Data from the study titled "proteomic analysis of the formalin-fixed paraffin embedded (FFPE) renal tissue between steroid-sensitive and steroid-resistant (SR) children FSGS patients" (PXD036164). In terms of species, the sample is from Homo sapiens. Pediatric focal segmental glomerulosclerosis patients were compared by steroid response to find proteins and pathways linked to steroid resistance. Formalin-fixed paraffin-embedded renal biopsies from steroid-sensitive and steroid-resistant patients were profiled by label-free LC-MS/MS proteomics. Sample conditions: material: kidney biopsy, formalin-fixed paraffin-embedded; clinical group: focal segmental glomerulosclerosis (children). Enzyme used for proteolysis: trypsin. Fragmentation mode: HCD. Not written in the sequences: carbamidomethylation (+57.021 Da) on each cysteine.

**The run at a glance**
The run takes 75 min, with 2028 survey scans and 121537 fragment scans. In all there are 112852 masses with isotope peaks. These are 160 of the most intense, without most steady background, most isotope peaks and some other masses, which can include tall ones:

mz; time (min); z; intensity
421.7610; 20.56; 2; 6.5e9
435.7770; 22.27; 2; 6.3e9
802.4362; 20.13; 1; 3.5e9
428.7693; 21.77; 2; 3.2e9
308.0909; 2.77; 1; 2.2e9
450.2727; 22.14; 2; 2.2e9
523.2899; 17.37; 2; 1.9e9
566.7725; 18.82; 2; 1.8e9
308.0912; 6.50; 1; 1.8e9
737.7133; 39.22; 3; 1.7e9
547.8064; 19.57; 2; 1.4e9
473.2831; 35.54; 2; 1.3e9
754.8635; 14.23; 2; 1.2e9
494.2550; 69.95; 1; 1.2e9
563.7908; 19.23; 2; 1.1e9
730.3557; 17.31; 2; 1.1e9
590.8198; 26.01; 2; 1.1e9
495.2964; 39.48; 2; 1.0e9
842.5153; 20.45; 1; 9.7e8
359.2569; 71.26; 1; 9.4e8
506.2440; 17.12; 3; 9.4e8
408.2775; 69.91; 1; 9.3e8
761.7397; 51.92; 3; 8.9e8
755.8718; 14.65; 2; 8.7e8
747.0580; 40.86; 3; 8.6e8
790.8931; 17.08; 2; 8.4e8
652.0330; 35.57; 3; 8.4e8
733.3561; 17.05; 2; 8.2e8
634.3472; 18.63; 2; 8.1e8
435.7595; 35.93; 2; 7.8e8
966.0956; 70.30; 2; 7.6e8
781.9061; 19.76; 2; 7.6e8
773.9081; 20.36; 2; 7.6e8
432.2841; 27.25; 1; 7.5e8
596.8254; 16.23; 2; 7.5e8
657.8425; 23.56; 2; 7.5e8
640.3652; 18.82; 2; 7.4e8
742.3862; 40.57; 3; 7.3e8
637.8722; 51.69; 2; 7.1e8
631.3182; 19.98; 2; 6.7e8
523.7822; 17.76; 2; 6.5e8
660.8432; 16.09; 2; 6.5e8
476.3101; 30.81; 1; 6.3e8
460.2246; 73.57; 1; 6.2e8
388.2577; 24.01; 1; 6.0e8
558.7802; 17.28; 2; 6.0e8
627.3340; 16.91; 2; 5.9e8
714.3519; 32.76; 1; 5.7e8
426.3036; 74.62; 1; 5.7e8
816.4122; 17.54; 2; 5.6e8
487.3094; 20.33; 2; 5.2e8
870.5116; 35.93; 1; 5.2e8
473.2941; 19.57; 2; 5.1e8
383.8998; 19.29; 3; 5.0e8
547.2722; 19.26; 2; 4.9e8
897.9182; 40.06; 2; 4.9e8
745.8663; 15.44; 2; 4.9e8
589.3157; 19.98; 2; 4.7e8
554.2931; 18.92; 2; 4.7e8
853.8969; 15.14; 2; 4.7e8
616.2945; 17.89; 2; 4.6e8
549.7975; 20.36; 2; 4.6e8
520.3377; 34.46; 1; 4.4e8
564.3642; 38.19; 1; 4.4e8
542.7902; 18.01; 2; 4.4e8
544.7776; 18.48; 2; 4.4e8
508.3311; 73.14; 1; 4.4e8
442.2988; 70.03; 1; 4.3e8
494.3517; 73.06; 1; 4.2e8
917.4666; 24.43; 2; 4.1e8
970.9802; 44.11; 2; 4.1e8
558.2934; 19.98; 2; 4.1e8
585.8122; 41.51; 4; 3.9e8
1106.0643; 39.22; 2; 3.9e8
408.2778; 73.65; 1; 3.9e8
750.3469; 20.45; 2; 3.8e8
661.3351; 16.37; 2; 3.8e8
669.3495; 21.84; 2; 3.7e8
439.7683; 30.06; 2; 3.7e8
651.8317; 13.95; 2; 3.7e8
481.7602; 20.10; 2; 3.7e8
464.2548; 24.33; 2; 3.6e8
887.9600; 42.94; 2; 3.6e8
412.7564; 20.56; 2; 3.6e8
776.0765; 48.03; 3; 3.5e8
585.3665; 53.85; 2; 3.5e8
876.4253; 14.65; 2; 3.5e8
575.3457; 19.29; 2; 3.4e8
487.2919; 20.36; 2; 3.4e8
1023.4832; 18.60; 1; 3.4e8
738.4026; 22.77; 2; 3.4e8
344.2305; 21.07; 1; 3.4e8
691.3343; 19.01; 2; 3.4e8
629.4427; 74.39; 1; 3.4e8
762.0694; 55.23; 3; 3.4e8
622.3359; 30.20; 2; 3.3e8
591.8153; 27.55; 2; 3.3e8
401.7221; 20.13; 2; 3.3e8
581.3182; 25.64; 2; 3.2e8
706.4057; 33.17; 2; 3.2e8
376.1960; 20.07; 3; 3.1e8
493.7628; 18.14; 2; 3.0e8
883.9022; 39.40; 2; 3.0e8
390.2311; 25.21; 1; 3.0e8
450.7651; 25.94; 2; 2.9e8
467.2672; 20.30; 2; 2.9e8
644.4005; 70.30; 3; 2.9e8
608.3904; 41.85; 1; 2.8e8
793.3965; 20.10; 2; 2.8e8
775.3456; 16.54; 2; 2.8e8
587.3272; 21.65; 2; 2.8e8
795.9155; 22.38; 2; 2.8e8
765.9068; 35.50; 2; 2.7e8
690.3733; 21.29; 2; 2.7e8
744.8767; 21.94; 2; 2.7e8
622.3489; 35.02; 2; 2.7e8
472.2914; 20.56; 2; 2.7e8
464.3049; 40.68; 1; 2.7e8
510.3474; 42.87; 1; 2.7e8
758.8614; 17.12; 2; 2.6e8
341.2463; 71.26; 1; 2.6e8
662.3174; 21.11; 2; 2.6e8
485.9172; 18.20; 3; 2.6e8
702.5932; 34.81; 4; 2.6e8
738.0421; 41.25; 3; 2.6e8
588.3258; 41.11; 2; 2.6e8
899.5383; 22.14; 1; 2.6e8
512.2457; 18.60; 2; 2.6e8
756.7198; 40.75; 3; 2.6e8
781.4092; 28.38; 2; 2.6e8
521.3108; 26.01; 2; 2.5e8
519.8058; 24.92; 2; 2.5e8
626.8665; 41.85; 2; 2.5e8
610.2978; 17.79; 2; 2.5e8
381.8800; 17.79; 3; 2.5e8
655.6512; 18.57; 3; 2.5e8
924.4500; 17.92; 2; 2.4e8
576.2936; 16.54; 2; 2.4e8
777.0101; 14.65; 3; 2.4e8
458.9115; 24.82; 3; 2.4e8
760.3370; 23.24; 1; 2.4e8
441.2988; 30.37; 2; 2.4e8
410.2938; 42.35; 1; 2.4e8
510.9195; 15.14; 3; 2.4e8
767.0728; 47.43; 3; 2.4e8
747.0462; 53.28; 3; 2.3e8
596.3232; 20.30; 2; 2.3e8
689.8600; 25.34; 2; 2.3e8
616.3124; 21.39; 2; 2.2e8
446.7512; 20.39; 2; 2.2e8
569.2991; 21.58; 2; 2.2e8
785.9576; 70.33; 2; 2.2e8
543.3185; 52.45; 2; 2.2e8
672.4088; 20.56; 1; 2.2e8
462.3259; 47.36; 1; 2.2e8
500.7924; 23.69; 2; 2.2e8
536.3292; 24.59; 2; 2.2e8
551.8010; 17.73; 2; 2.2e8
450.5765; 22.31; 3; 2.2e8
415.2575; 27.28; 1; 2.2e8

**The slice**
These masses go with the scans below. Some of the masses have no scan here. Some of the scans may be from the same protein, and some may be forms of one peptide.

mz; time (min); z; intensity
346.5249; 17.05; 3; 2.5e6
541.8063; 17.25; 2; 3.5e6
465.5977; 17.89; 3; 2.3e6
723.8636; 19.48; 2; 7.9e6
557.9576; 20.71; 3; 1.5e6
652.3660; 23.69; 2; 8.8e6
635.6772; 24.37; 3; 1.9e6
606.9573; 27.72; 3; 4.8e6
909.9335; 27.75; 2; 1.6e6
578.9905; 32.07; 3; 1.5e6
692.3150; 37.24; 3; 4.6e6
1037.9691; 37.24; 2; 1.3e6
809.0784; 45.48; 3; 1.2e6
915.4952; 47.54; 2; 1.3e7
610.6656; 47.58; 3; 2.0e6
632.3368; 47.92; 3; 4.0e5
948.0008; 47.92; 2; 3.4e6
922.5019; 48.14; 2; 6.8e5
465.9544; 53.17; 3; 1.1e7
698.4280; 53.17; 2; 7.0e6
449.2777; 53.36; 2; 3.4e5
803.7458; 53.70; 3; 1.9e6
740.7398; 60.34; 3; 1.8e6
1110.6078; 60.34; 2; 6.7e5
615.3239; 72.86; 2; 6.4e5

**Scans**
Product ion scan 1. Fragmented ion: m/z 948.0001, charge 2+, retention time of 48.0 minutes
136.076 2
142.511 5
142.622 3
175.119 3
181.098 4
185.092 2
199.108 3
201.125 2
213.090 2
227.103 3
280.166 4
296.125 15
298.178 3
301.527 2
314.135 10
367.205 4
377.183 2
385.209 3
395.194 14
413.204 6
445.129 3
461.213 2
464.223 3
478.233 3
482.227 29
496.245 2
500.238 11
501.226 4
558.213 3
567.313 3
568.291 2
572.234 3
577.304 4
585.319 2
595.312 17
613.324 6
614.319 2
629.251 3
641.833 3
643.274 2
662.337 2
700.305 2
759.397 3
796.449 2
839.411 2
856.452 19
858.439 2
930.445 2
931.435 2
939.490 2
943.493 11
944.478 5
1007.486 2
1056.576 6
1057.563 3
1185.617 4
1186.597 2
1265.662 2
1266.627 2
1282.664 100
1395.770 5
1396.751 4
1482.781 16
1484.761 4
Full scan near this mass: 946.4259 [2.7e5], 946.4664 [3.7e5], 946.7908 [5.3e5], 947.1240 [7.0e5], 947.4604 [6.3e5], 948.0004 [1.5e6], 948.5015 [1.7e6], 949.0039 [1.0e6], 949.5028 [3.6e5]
Peak labels: y1 +R at 175.119 | y6 at 662.337 | y7 +P at 759.397 | y8 +P at 856.452 | y9 +S at 943.493 | y10 +L at 1056.576 | y11 +E at 1185.617 | y12 +P at 1282.664 | y12++ at 641.833 | y13 +I at 1395.770 | y14 +S at 1482.781 | b2 +DP at 213.090 | b3 +T at 314.135 | b4 +V at 413.204 | b5 +S at 500.238 | b6 +I at 613.324 | b8 +PE at 839.411 | y12-NH3 at 1265.662 | b3-H2O at 296.125 | b4-H2O at 395.194 | b5-H2O at 482.227 | b6-H2O at 595.312 | a2 at 185.092 | a4 at 385.209 | precursor-NH3++ at 939.490 | internal-PT-H2O at 181.098 | internal-PT at 199.108 | internal-TV at 201.125 | internal-PE at 227.103 | internal-PTV-H2O at 280.166 | internal-PTV at 298.178
Ranked matches:
1. DPTVSIPELSPPGTEVTR [secure]
Protein: Cadherin-16 (CDH16, O75309)

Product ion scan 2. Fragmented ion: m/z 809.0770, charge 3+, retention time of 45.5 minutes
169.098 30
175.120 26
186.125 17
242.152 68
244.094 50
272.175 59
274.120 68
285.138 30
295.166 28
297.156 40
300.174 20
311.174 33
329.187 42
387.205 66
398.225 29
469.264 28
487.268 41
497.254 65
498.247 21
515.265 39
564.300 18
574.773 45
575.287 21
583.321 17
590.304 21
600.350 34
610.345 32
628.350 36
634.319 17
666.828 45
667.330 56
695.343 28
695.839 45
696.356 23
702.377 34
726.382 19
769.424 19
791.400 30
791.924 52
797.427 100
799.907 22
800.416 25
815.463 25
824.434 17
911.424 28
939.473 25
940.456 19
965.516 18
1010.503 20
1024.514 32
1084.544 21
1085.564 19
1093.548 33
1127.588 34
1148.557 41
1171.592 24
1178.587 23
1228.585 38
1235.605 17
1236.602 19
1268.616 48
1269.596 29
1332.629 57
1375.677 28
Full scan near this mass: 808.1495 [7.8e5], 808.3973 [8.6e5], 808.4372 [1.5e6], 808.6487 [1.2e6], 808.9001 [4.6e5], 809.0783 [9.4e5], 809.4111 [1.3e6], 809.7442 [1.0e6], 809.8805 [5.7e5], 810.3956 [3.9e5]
Peak labels: y1 +R at 175.120 | y2 +P at 272.175 | y9 at 1148.557 | y9++ at 574.773 | y10 +S at 1235.605 | y11 +P at 1332.629 | y11++ at 666.828 | b2 +FH at 285.138 | b3 +I at 398.225 | b6 +LSQ at 726.382 | b7 +A at 797.427 | b9 +PA at 965.516 | y9-CH4SO at 1084.544 | internal-QAP at 297.156 | internal-LSQ-H2O at 311.174 | internal-LSQ at 329.187 | y11++ M+1 at 667.330 | y10 M+1 at 1236.602
Ranked matches:
1. FHILSQAPAQPSPDM[Oxidation]FQLEPR [probable]
Protein: Cadherin-16 (CDH16, O75309)

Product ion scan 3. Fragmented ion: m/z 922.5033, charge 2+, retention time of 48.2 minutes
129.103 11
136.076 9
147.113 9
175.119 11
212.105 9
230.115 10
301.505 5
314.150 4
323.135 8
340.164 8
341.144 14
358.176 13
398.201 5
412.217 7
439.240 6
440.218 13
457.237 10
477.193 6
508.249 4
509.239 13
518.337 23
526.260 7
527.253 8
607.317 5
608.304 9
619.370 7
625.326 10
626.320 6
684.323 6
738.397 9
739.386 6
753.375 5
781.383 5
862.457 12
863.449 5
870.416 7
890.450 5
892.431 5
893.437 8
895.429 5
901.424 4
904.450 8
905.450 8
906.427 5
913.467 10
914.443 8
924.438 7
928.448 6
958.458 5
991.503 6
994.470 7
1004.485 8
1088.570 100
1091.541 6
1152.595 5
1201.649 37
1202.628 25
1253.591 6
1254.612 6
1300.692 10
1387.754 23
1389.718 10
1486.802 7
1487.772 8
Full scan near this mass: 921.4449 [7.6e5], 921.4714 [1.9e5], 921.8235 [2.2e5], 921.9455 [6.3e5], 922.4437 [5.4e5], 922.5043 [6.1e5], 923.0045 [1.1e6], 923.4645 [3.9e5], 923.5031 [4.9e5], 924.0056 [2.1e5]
Peak labels: no assignments
Ranked matches: no confident match

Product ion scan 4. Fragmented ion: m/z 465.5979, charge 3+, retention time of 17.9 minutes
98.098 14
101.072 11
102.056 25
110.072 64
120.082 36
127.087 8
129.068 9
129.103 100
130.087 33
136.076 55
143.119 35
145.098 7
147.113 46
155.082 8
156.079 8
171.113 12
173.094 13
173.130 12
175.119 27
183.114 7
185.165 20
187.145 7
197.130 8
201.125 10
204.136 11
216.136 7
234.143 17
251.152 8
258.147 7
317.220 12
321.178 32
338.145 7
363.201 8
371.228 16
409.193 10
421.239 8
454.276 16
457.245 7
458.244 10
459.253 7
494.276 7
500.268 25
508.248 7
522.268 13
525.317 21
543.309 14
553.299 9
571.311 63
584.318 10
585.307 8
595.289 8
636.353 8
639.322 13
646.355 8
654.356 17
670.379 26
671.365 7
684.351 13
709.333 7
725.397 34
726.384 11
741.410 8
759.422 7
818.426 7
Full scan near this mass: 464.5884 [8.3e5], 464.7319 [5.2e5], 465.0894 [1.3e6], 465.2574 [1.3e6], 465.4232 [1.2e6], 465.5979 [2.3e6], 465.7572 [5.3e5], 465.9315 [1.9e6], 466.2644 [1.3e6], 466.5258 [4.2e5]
Peak labels: no assignments
Ranked matches: no confident match

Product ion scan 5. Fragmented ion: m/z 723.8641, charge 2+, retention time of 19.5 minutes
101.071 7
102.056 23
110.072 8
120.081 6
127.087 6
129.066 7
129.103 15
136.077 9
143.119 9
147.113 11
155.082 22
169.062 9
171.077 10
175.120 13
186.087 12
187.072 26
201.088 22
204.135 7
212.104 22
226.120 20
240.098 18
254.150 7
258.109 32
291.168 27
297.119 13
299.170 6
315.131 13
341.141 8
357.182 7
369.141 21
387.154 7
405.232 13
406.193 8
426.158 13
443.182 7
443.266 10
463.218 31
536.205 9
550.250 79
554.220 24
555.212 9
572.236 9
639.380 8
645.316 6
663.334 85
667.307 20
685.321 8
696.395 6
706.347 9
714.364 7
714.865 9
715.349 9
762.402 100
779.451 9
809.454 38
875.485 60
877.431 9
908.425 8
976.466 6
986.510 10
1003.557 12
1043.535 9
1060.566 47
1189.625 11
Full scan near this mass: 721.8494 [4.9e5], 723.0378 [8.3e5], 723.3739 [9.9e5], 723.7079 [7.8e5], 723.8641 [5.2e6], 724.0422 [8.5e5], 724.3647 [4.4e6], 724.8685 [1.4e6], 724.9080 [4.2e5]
Peak labels: y1 +K at 147.113 | y2 +G at 204.135 | y3 +S at 291.168 | y4 +D at 406.193 | y5 +G at 463.218 | y6 +S at 550.250 | y7 +L at 663.334 | y8 +V at 762.402 | y9 +I at 875.485 | y10 +Q at 1003.557 | y11 +G at 1060.566 | y12 +E at 1189.625 | b2 +EG at 187.072 | b3 +A at 258.109 | b4 +E at 387.154 | b6 +GQ at 572.236 | b7 +I at 685.321 | y1-H2O at 129.103 | y7-H2O at 645.316 | y10-NH3 at 986.510 | y11-NH3 at 1043.535 | b2-H2O at 169.062 | b3-H2O at 240.098 | b4-H2O at 369.141 | b5-H2O at 426.158 | b6-H2O at 554.220 | b6-NH3 at 555.212 | b7-H2O at 667.307 | a1 at 102.056 | precursor-H2O++ at 714.865 | precursor-NH3++ at 715.349 | internal-GA at 129.066 | internal-GQ at 186.087 | internal-AE at 201.088 | internal-EGQ-H2O at 297.119 | internal-EGQ at 315.131 | imm. Q at 101.071
Ranked matches:
1. EGAEGQIVLSGDSGK [secure]
Protein: Cadherin-16 (CDH16, O75309)

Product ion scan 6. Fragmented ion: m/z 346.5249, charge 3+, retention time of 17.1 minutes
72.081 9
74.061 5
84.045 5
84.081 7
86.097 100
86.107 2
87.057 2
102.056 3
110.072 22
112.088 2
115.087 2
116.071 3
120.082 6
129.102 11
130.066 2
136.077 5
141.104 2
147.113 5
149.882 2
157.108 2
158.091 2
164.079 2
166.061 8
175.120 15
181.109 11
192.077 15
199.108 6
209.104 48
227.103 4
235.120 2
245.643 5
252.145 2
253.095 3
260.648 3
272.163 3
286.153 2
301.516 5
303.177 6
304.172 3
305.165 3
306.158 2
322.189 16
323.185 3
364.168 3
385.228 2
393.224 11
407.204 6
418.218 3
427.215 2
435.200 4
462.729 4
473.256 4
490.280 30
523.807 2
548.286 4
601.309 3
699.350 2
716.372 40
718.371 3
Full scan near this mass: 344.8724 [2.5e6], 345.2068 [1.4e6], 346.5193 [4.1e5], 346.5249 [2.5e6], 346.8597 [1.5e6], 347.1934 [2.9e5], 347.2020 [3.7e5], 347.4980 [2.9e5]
Peak labels: y1 +R at 175.120 | y3 +AF at 393.224 | y4 +P at 490.280 | y4++ at 245.643 | y7++ +HPE at 427.215 | b3 +IAH at 322.189 | b5 +PE at 548.286 | b7 +PA at 716.372 | y1-H2O at 157.108 | y1-NH3 at 158.091 | y2-NH3 at 305.165 | y4-NH3 at 473.256 | y5-H2O at 601.309 | y6-NH3 at 699.350 | y7-H2O++ at 418.218 | b3-H2O at 304.172 | internal-AH-CO at 181.109 | internal-PE-CO at 199.108 | internal-AH at 209.104 | internal-PE at 227.103 | internal-HP at 235.120 | internal-AHP at 306.158 | internal-AHPE at 435.200 | imm. E-H2O at 84.045 | imm. L/I at 86.097 | imm. E at 102.056 | imm. H at 110.072 | imm. R-NH3 at 112.088 | imm. F at 120.082
Ranked matches:
1. IAHPEPAFR [secure]
Protein: Mitochondrial intermediate peptidase (MIPEP, Q99797)

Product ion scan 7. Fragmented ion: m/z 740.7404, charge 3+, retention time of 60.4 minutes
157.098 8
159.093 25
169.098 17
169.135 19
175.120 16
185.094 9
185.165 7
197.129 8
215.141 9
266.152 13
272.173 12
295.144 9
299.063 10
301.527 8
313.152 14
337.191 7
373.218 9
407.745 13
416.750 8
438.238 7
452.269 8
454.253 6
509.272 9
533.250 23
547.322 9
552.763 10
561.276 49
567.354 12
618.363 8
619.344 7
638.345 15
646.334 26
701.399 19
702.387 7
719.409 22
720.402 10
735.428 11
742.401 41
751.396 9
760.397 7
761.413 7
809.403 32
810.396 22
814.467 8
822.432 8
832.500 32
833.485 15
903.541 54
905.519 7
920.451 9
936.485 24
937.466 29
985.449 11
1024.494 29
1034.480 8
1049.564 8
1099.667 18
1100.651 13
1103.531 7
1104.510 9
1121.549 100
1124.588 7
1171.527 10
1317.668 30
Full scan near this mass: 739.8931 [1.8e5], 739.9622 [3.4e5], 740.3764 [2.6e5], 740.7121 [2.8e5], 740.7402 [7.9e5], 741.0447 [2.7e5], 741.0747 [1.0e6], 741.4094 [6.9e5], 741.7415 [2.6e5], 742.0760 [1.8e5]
Peak labels: y1 +R at 175.120 | y2 +P at 272.173 | y3 +T at 373.218 | y4 +C at 533.250 | y5 +L at 646.334 | y6 +Y at 809.403 | y7 +Q at 937.466 | y8 +S at 1024.494 | y9 +P at 1121.549 | y9++ at 561.276 | y11 +PV at 1317.668 | y13++ +LA at 751.396 | b2 +AP at 169.098 | b3 +P at 266.152 | b4 +A at 337.191 | b7 +PAL at 618.363 | b8 +T at 719.409 | b9 +L at 832.500 | b10 +A at 903.541 | b12 +PV at 1099.667 | y7-NH3 at 920.451 | y9-H2O at 1103.531 | y9-NH3 at 1104.510 | y9-NH3++ at 552.763 | y13-H2O++ at 742.401 | b8-H2O at 701.399 | internal-PS-CO at 157.098 | internal-PV-CO at 169.135 | internal-PS at 185.094 | internal-PV at 197.129 | internal-LT at 215.141 | internal-PSQ-H2O at 295.144 | internal-PSQ at 313.152 | internal-PVPSQ at 509.272 | internal-PALTLA at 567.354
Ranked matches:
1. APPAPALTLAPVPSQYLCTPR [secure]
Protein: Cadherin-16 (CDH16, O75309)

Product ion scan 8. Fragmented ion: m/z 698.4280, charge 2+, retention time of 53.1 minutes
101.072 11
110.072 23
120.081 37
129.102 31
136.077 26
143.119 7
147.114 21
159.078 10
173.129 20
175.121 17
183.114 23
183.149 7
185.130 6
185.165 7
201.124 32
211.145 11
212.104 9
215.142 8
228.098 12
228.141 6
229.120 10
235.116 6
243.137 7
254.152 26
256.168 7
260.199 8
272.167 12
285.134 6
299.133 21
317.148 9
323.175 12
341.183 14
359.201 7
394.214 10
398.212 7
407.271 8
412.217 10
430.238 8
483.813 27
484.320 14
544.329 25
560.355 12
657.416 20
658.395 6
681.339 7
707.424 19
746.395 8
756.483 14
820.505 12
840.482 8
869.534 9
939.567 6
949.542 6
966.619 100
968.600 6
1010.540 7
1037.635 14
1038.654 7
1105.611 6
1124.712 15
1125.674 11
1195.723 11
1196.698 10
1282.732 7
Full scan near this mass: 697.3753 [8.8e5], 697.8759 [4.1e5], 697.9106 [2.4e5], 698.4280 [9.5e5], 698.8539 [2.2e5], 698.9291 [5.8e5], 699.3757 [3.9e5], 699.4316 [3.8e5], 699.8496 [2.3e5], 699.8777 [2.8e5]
Peak labels: y1 +K at 147.114 | y2 +L at 260.199 | y3 +F at 407.271 | y4 +H at 544.329 | y5 +I at 657.416 | y6 +V at 756.483 | y8 +PL at 966.619 | y8++ at 483.813 | y11 +ASA at 1195.723 | b2 +LS at 201.124 | b3 +A at 272.167 | b4 +S at 359.201 | b5 +A at 430.238 | y1-H2O at 129.102 | b2-H2O at 183.114 | b3-H2O at 254.152 | b4-H2O at 341.183 | b5-H2O at 412.217 | a2 at 173.129 | internal-SA at 159.078 | internal-PL-CO at 183.149 | internal-PL at 211.145 | internal-HF at 285.134 | internal-SASA at 317.148 | internal-PLVIH at 560.355 | internal-PLVIHF at 707.424 | imm. H at 110.072 | imm. F at 120.081
Ranked matches:
1. LSASAPLVIHFLK [secure]
Protein: Cadherin-16 (CDH16, O75309)

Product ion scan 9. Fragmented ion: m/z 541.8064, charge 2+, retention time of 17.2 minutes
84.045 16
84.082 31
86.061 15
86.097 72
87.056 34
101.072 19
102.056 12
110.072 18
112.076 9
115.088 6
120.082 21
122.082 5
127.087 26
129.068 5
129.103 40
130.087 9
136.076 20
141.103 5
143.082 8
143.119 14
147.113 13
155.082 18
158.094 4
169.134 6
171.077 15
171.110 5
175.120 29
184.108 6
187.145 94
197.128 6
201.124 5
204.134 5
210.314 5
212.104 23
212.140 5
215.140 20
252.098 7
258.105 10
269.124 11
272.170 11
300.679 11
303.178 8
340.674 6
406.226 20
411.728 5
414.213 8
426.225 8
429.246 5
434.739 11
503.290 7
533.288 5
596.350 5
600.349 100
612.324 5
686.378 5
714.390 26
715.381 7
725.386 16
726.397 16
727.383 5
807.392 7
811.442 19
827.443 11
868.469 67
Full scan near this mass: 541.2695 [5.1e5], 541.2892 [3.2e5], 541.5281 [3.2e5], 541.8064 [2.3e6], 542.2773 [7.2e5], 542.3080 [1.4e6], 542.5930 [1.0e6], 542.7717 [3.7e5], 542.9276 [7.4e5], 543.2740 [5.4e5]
Peak labels: y1 +R at 175.120 | y2 +Q at 303.178 | y4 +TV at 503.290 | y5 +P at 600.349 | y5++ at 300.679 | y6 +N at 714.390 | y7 +P at 811.442 | y7++ at 406.226 | y8 +G at 868.469 | y8++ at 434.739 | b2 +TL at 215.140 | y1-NH3 at 158.094 | y8-NH3++ at 426.225 | b2-H2O at 197.128 | a2 at 187.145 | precursor-NH3++ at 533.288 | internal-GP-CO at 127.087 | internal-GP at 155.082 | internal-PN-CO at 184.108 | internal-TV at 201.124 | internal-PN at 212.104 | internal-GPN at 269.124 | imm. Q-NH3 at 84.045 | imm. L/I at 86.097 | imm. N at 87.056 | imm. Q at 101.072
Ranked matches:
1. TLGPNPTVQR [secure]
Protein: Cadherin-16 (CDH16, O75309)

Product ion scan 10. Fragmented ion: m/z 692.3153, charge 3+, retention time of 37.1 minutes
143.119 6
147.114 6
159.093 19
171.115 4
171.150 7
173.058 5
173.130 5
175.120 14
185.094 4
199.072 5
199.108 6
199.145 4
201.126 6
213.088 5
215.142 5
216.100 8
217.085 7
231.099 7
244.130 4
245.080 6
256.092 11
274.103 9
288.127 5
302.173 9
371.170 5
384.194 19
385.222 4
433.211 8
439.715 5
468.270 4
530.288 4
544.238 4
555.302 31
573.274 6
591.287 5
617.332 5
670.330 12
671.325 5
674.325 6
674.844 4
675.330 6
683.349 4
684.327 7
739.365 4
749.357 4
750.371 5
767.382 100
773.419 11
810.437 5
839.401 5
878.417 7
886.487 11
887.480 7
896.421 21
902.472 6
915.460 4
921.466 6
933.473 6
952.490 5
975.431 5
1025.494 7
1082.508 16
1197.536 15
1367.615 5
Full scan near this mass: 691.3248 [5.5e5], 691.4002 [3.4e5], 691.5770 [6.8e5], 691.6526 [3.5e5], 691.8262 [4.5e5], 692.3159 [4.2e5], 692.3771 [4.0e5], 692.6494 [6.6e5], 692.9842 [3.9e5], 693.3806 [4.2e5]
Peak labels: y1 +R at 175.120 | y4 +GHV at 468.270 | y5 +S at 555.302 | y6 +D at 670.330 | y7 +P at 767.382 | y7++ at 384.194 | y8 +E at 896.421 | y9 +W at 1082.508 | y10 +D at 1197.536 | y12++ +GL at 684.327 | b2 +GD at 173.058 | b3 +T at 274.103 | y8-H2O at 878.417 | y8-H2O++ at 439.715 | b3-H2O at 256.092 | internal-GL-CO at 143.119 | internal-GL at 171.115 | internal-PD-CO at 185.094 | internal-DT-H2O at 199.072 | internal-PD at 213.088 | internal-DT at 217.085 | internal-TE at 231.099 | internal-FGLD at 433.211 | internal-LDWE at 544.238 | imm. W at 159.093
Ranked matches:
1. GDTEGTFGLDWEPDSGHVR [secure]
Protein: Cadherin-16 (CDH16, O75309)

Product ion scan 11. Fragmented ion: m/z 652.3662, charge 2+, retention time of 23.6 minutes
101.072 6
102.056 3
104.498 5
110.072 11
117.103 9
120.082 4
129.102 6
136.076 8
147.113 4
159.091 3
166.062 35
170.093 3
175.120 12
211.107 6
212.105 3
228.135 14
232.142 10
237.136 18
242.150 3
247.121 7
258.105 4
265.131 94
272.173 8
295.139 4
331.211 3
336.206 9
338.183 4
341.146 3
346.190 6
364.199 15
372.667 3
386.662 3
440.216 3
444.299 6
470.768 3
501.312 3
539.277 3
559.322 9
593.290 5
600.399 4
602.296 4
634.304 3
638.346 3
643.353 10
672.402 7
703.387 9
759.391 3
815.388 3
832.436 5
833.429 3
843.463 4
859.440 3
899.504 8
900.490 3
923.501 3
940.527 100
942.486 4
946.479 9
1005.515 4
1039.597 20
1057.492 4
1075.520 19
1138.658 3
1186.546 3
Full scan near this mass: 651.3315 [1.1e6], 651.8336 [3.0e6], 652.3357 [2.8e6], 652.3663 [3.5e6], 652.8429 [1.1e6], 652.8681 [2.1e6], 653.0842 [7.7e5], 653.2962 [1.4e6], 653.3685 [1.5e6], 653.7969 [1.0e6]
Peak labels: y1 +R at 175.120 | y4 +VVQ at 501.312 | y7 +NEV at 843.463 | y8 +P at 940.527 | y8++ at 470.768 | y9 +V at 1039.597 | y10 +V at 1138.658 | b1 +[Formyl]-H at 166.062 | b2 +V at 265.131 | b3 +V at 364.199 | y8-NH3 at 923.501 | b2-H2O at 247.121 | b3-H2O at 346.190 | a2 at 237.136 | a3 at 336.206 | precursor-H2O++ at 643.353 | internal-PN at 212.105 | internal-VQ at 228.135 | internal-PNE at 341.146 | internal-VPNE at 440.216 | imm. Q at 101.072 | imm. E at 102.056 | imm. H at 110.072
Ranked matches:
1. [Formyl]-HVVPNEVVVQR [favoured]
Protein: Gelsolin (GSN, P06396), if the peptide is right

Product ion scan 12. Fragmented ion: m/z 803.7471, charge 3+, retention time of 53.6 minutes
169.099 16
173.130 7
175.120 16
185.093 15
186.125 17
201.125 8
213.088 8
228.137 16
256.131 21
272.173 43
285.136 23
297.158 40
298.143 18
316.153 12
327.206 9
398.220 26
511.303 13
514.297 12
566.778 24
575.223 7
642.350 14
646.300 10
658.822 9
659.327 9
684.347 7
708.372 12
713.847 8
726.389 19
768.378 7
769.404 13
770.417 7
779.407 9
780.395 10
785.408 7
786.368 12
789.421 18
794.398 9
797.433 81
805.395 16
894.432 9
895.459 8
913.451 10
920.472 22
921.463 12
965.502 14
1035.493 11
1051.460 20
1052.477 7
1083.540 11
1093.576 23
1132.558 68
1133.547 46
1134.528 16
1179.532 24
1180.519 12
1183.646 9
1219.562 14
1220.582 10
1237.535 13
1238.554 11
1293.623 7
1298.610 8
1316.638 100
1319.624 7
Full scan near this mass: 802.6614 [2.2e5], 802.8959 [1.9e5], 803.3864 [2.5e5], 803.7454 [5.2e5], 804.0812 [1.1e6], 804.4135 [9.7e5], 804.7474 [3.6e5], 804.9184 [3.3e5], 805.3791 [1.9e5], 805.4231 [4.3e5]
Against scan 2, this peptide measures about 15.99 Da lighter. Recurring here: scan 2's b2, b3, b6, b7, b9, y1 and y2. Shifted by that mass, divided by the ion's charge: scan 2's y9 to 1132.558, y9++ to 566.778, y11 to 1316.638, y11++ to 658.822.
Peak labels: y1 +R at 175.120 | y2 +P at 272.173 | y4 +LE at 514.297 | y5 +Q at 642.350 | y6 +F at 789.421 | y7 +M at 920.472 | y8 +D at 1035.493 | y9 +P at 1132.558 | y9++ at 566.778 | y10 +S at 1219.562 | y11 +P at 1316.638 | y11++ at 658.822 | b2 +FH at 285.136 | b3 +I at 398.220 | b4 +L at 511.303 | b6 +SQ at 726.389 | b7 +A at 797.433 | b9 +PA at 965.502 | b10 +Q at 1093.576 | y11-H2O at 1298.610 | y12-H2O++ at 713.847 | b6-H2O at 708.372 | b7-H2O at 779.407 | b7-NH3 at 780.395 | internal-AP at 169.099 | internal-LS-CO at 173.130 | internal-PS at 185.093 | internal-LS at 201.125 | internal-PD at 213.088 | internal-QAP at 297.158 | y11++ M+1 at 659.327
Ranked matches:
1. FHILSQAPAQPSPDMFQLEPR [secure]
Protein: Cadherin-16 (CDH16, O75309)

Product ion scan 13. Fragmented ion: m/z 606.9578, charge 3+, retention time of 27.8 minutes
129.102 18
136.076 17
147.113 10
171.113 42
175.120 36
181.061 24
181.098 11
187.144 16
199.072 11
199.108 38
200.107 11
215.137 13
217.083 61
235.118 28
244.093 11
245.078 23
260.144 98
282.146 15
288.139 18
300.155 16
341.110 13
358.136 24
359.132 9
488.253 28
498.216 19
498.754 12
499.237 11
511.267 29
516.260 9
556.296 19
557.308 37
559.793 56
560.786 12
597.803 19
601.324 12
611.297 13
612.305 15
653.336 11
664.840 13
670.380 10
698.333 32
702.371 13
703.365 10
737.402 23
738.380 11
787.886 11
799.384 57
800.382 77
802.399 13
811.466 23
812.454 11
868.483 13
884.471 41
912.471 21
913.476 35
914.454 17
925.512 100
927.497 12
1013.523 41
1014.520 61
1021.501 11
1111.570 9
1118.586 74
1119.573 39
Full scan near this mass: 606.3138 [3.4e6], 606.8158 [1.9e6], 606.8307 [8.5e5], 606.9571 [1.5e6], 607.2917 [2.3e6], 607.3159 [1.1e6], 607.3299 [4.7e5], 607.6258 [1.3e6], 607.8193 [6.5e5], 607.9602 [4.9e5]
Peak labels: y1 +R at 175.120 | y6 at 737.402 | y7 +F at 884.471 | y8++ +H at 511.267 | y9 +P at 1118.586 | y9++ at 559.793 | y13++ at 787.886 | b2 +DE at 245.078 | y11-NH3++ at 664.840 | b3-H2O at 341.110 | a2 at 217.083 | internal-NDQ at 358.136 | imm. Y at 136.076
Ranked matches:
1. DENDQVPHFSQAIYR [probable]
Protein: Cadherin-16 (CDH16, O75309)

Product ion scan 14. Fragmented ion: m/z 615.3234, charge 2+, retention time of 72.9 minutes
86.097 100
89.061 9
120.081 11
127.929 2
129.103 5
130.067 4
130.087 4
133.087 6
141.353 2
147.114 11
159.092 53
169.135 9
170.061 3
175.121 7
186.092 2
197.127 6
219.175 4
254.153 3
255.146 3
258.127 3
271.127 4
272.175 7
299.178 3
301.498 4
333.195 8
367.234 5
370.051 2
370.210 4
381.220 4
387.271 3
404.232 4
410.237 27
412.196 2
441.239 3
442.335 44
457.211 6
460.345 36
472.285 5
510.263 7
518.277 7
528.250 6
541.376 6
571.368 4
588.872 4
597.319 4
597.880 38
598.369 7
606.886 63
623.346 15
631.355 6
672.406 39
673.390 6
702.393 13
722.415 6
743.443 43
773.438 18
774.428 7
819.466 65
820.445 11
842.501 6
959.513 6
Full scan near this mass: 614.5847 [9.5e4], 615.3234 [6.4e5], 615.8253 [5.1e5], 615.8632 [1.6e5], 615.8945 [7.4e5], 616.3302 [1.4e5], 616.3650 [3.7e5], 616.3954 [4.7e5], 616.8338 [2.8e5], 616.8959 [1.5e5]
Peak labels: y1 +K at 147.114 | y2 +W at 333.195 | y3 +A at 404.232 | y4 +N at 518.277 | y5 +L at 631.355 | y6 +A at 702.393 | y7 +A at 773.438 | y8 +W at 959.513 | b2 +[Formyl]-EL at 271.127 | b3 +W at 457.211 | b4 +A at 528.250 | y1-H2O at 129.103 | y1-NH3 at 130.087 | internal-AALN at 370.210 | imm. L/I at 86.097 | imm. W at 159.092
Ranked matches:
1. [Formyl]-ELWAALNAWK [favoured]
Protein: Grancalcin (GCA, P28676), if the peptide is right

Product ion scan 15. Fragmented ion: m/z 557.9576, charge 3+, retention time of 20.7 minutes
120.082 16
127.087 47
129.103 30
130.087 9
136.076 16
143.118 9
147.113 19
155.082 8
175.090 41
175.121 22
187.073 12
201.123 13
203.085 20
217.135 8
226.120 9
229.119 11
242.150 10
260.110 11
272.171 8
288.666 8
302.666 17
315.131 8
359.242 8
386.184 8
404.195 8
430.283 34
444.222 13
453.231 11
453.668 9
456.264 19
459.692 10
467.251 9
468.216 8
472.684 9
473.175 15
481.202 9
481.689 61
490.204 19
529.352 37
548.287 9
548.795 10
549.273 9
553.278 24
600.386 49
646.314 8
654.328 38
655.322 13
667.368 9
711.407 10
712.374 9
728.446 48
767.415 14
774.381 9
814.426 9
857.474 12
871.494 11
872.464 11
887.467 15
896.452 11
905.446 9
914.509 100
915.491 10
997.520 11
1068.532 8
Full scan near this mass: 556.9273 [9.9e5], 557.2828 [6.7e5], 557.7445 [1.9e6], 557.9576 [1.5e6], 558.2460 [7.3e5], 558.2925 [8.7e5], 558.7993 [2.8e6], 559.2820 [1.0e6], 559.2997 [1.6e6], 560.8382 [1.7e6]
Peak labels: y1 +R at 175.121 | y5 at 553.278 | y6 +T at 654.328 | y7 +I at 767.415 | y8 +E at 896.452 | y9 +T at 997.520 | y10 +A at 1068.532 | b2 +PQ at 226.120 | b5++ +QLH at 302.666 | b8 +ATE at 905.446 | b8++ at 453.231 | b8-H2O++ at 444.222 | imm. F at 120.082
Ranked matches:
1. PQQLHATEITSSGFR [secure]
Protein: von Willebrand factor A domain-containing protein 1 (VWA1, Q6PCB0)

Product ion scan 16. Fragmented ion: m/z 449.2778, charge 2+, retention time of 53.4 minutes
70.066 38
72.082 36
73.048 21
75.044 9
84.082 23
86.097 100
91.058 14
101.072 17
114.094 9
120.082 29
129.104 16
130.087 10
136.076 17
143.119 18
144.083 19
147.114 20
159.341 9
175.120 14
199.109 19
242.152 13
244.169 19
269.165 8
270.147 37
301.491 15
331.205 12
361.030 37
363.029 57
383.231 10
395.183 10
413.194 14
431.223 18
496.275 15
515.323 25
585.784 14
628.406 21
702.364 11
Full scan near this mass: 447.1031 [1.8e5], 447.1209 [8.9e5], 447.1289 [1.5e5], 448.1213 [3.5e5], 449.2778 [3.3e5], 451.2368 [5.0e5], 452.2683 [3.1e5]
Peak labels: y1 +K at 147.114 | y2 +P at 244.169 | y5 +ALS at 515.323 | y6 +L at 628.406 | b2 +[Formyl]-LG at 199.109 | b3 +A at 270.147 | b4 +L at 383.231 | y1-H2O at 129.104 | y1-NH3 at 130.087 | a3 at 242.152 | imm. P at 70.066 | imm. K-NH3 at 84.082 | imm. L/I at 86.097
Ranked matches:
1. [Formyl]-LGALALSPK [probable]
Protein: Cadherin-16 (CDH16, O75309)

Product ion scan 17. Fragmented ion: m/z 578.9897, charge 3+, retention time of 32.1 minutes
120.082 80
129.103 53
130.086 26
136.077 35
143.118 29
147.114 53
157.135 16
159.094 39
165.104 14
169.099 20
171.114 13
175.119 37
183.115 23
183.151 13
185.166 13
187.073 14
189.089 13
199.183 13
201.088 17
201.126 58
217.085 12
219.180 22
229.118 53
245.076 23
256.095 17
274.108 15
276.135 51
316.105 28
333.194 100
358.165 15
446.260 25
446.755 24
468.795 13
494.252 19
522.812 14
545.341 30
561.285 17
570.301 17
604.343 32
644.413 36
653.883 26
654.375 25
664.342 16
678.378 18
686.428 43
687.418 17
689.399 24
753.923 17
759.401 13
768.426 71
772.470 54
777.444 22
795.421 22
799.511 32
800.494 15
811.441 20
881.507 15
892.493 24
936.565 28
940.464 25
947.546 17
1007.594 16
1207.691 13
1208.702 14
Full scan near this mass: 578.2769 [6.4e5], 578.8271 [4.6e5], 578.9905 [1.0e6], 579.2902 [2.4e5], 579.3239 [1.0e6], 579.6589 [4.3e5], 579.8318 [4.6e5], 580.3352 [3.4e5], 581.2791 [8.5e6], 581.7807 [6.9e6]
Peak labels: y1 +K at 147.114 | y6 at 686.428 | y7 +L at 799.511 | y8 +H at 936.565 | y8++ at 468.795 | y9 +A at 1007.594 | y11 +AE at 1207.691 | y11++ at 604.343 | y12++ +V at 653.883 | y13++ +A at 689.399 | y14++ +E at 753.923 | y15++ +D at 811.441 | b2 +LD at 229.118 | b3 +E at 358.165 | y1-H2O at 129.103 | y1-NH3 at 130.086 | a2 at 201.126 | y11 M+1 at 1208.702
Ranked matches:
1. LDEAVAEAHLGK[Formyl]LNVK [favoured]
Protein: Adenosylhomocysteinase (AHCY, P23526), if the peptide is right

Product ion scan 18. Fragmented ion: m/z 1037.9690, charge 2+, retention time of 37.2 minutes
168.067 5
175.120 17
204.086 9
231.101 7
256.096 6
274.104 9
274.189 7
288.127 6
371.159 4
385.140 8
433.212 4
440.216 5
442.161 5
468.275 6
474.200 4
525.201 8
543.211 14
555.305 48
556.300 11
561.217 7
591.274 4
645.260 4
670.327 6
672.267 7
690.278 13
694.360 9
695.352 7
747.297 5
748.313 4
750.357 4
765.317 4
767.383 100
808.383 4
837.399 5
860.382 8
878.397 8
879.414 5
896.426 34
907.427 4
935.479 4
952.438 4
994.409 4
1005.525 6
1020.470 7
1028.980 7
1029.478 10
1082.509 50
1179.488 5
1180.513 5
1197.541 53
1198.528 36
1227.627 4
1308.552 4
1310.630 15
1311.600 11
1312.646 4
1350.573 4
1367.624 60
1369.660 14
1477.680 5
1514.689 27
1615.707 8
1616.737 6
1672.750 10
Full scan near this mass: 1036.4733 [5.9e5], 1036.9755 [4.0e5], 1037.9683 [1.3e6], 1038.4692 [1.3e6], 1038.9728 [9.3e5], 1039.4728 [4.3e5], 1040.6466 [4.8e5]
Same neutral mass as scan 10, in a different charge state and at about the same time. Recurring here: scan 10's y1, y4, y5, y6, y7, y8, y9 and y10.
Peak labels: y1 +R at 175.120 | y2 +V at 274.189 | y4 +GH at 468.275 | y5 +S at 555.305 | y6 +D at 670.327 | y7 +P at 767.383 | y8 +E at 896.426 | y9 +W at 1082.509 | y10 +D at 1197.541 | y11 +L at 1310.630 | y12 +G at 1367.624 | y13 +F at 1514.689 | y14++ +T at 808.383 | y15 +G at 1672.750 | b3 +GDT at 274.104 | b6 +EGT at 561.217 | b8 +FG at 765.317 | b9 +L at 878.397 | b11 +DW at 1179.488 | b12 +E at 1308.552 | y7-NH3 at 750.357 | y8-NH3 at 879.414 | y10-NH3 at 1180.513 | b3-H2O at 256.096 | b4-H2O at 385.140 | b5-H2O at 442.161 | b6-H2O at 543.211 | b7-H2O at 690.278 | b8-H2O at 747.297 | b9-H2O at 860.382 | internal-TE at 231.101 | internal-FGLD at 433.212
Ranked matches:
1. GDTEGTFGLDWEPDSGHVR [secure]
Protein: Cadherin-16 (CDH16, O75309)

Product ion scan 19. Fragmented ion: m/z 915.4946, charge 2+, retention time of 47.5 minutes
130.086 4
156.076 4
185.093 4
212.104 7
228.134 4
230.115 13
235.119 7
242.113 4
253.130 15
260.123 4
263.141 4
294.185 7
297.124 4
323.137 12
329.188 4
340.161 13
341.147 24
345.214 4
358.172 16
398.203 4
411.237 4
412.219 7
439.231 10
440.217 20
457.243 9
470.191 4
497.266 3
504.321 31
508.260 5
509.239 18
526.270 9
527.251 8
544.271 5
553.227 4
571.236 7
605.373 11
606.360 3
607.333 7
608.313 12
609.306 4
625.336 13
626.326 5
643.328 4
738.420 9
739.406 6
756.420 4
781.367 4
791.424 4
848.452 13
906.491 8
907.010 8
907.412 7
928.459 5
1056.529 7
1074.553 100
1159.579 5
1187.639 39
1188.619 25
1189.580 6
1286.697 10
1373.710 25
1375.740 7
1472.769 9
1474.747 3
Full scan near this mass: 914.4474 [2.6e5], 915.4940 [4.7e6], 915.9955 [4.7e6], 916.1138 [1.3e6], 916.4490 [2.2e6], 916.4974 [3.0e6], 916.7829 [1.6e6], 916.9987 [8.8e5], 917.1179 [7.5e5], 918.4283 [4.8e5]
Peak labels: y2 +FK at 294.185 | y4 +PL at 504.321 | y5 +T at 605.373 | y7 +GE at 791.424 | y8 +G at 848.452 | y10 +PE at 1074.553 | y11 +L at 1187.639 | y12 +V at 1286.697 | y13 +S at 1373.710 | b2 +QT at 230.115 | b3 +Q at 358.172 | b4 +V at 457.243 | b5 +S at 544.271 | b7 +VL at 756.420 | y1-NH3 at 130.086 | y10-H2O at 1056.529 | b2-H2O at 212.104 | b3-H2O at 340.161 | b3-NH3 at 341.147 | b4-H2O at 439.231 | b4-NH3 at 440.217 | b5-H2O at 526.270 | b5-NH3 at 527.251 | b6-H2O at 625.336 | b6-NH3 at 626.326 | b7-H2O at 738.420 | b7-NH3 at 739.406 | precursor-H2O++ at 906.491 | internal-QV at 228.134 | internal-PEGGE at 470.191 | internal-PEGGET at 571.236
Ranked matches:
1. QTQVSVLPEGGETPLFK [secure]
Protein: Gelsolin (GSN, P06396)

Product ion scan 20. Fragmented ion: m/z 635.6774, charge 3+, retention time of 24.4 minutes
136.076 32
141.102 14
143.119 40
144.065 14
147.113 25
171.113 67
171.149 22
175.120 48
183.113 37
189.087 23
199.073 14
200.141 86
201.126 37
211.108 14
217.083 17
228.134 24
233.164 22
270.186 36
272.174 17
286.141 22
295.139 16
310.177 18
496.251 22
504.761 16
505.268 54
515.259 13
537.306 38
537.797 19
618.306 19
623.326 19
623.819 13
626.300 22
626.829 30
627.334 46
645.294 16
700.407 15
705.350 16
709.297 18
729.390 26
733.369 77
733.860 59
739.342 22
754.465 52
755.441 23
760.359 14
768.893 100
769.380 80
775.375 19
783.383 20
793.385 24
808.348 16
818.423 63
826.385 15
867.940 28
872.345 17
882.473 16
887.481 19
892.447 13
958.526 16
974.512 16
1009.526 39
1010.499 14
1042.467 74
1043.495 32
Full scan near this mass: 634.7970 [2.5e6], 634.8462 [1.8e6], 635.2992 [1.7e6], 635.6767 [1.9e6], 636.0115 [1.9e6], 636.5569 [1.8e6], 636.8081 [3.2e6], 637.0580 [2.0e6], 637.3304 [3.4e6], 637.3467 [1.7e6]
Peak labels: y1 +R at 175.120 | y7 at 775.375 | y9 +GK[Methyl] at 974.512 | y10++ +V at 537.306 | y12++ +GD at 623.326 | y14++ +GY at 733.369 | y15++ +A at 768.893 | y16++ +V at 818.423 | y17++ +V at 867.940 | b2 +VA at 171.113 | b3 +V at 270.186 | y15-NH3++ at 760.359 | a2 at 143.119 | internal-VAG at 228.134 | imm. Y at 136.076
Ranked matches:
1. VAVVAGYGDVGK[Methyl]GCAQALR [favoured]
Protein: Adenosylhomocysteinase (AHCY, P23526), if the peptide is right

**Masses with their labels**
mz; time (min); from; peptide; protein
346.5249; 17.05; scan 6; IAHPEPAFR; MIPEP
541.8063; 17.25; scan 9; TLGPNPTVQR; CDH16
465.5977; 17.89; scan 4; unknown; -
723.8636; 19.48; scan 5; EGAEGQIVLSGDSGK; CDH16
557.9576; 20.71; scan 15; PQQLHATEITSSGFR; VWA1
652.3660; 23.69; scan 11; [Formyl]-HVVPNEVVVQR (uncertain); GSN, if the peptide is right
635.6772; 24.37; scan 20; VAVVAGYGDVGK[Methyl]GCAQALR (uncertain); AHCY, if the peptide is right
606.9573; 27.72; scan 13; DENDQVPHFSQAIYR; CDH16
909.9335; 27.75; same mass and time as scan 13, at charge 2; DENDQVPHFSQAIYR; CDH16
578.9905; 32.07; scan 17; LDEAVAEAHLGK[Formyl]LNVK (uncertain); AHCY, if the peptide is right
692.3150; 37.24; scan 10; GDTEGTFGLDWEPDSGHVR; CDH16
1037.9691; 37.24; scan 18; GDTEGTFGLDWEPDSGHVR; CDH16
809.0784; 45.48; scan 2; FHILSQAPAQPSPDM[Oxidation]FQLEPR; CDH16
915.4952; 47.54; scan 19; QTQVSVLPEGGETPLFK; GSN
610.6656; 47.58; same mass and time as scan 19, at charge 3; QTQVSVLPEGGETPLFK; GSN
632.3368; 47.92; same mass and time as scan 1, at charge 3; DPTVSIPELSPPGTEVTR; CDH16
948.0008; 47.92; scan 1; DPTVSIPELSPPGTEVTR; CDH16
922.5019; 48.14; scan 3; unknown; -
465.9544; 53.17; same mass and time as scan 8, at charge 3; LSASAPLVIHFLK; CDH16
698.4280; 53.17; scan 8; LSASAPLVIHFLK; CDH16
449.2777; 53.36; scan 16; [Formyl]-LGALALSPK; CDH16
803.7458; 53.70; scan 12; FHILSQAPAQPSPDMFQLEPR; CDH16
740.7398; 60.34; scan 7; APPAPALTLAPVPSQYLCTPR; CDH16
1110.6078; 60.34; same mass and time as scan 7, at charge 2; APPAPALTLAPVPSQYLCTPR; CDH16
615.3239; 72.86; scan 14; [Formyl]-ELWAALNAWK (uncertain); GCA, if the peptide is right

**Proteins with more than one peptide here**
- Scans 1, 2, 5, 7, 8, 9, 10, 12, 13, 16 and 18: 9 peptides of Cadherin-16 (CDH16, O75309). These scans cover residues 49-63, 118-132, 165-194, 340-357, 493-511, 646-679 and 705-714 of its 829 residues.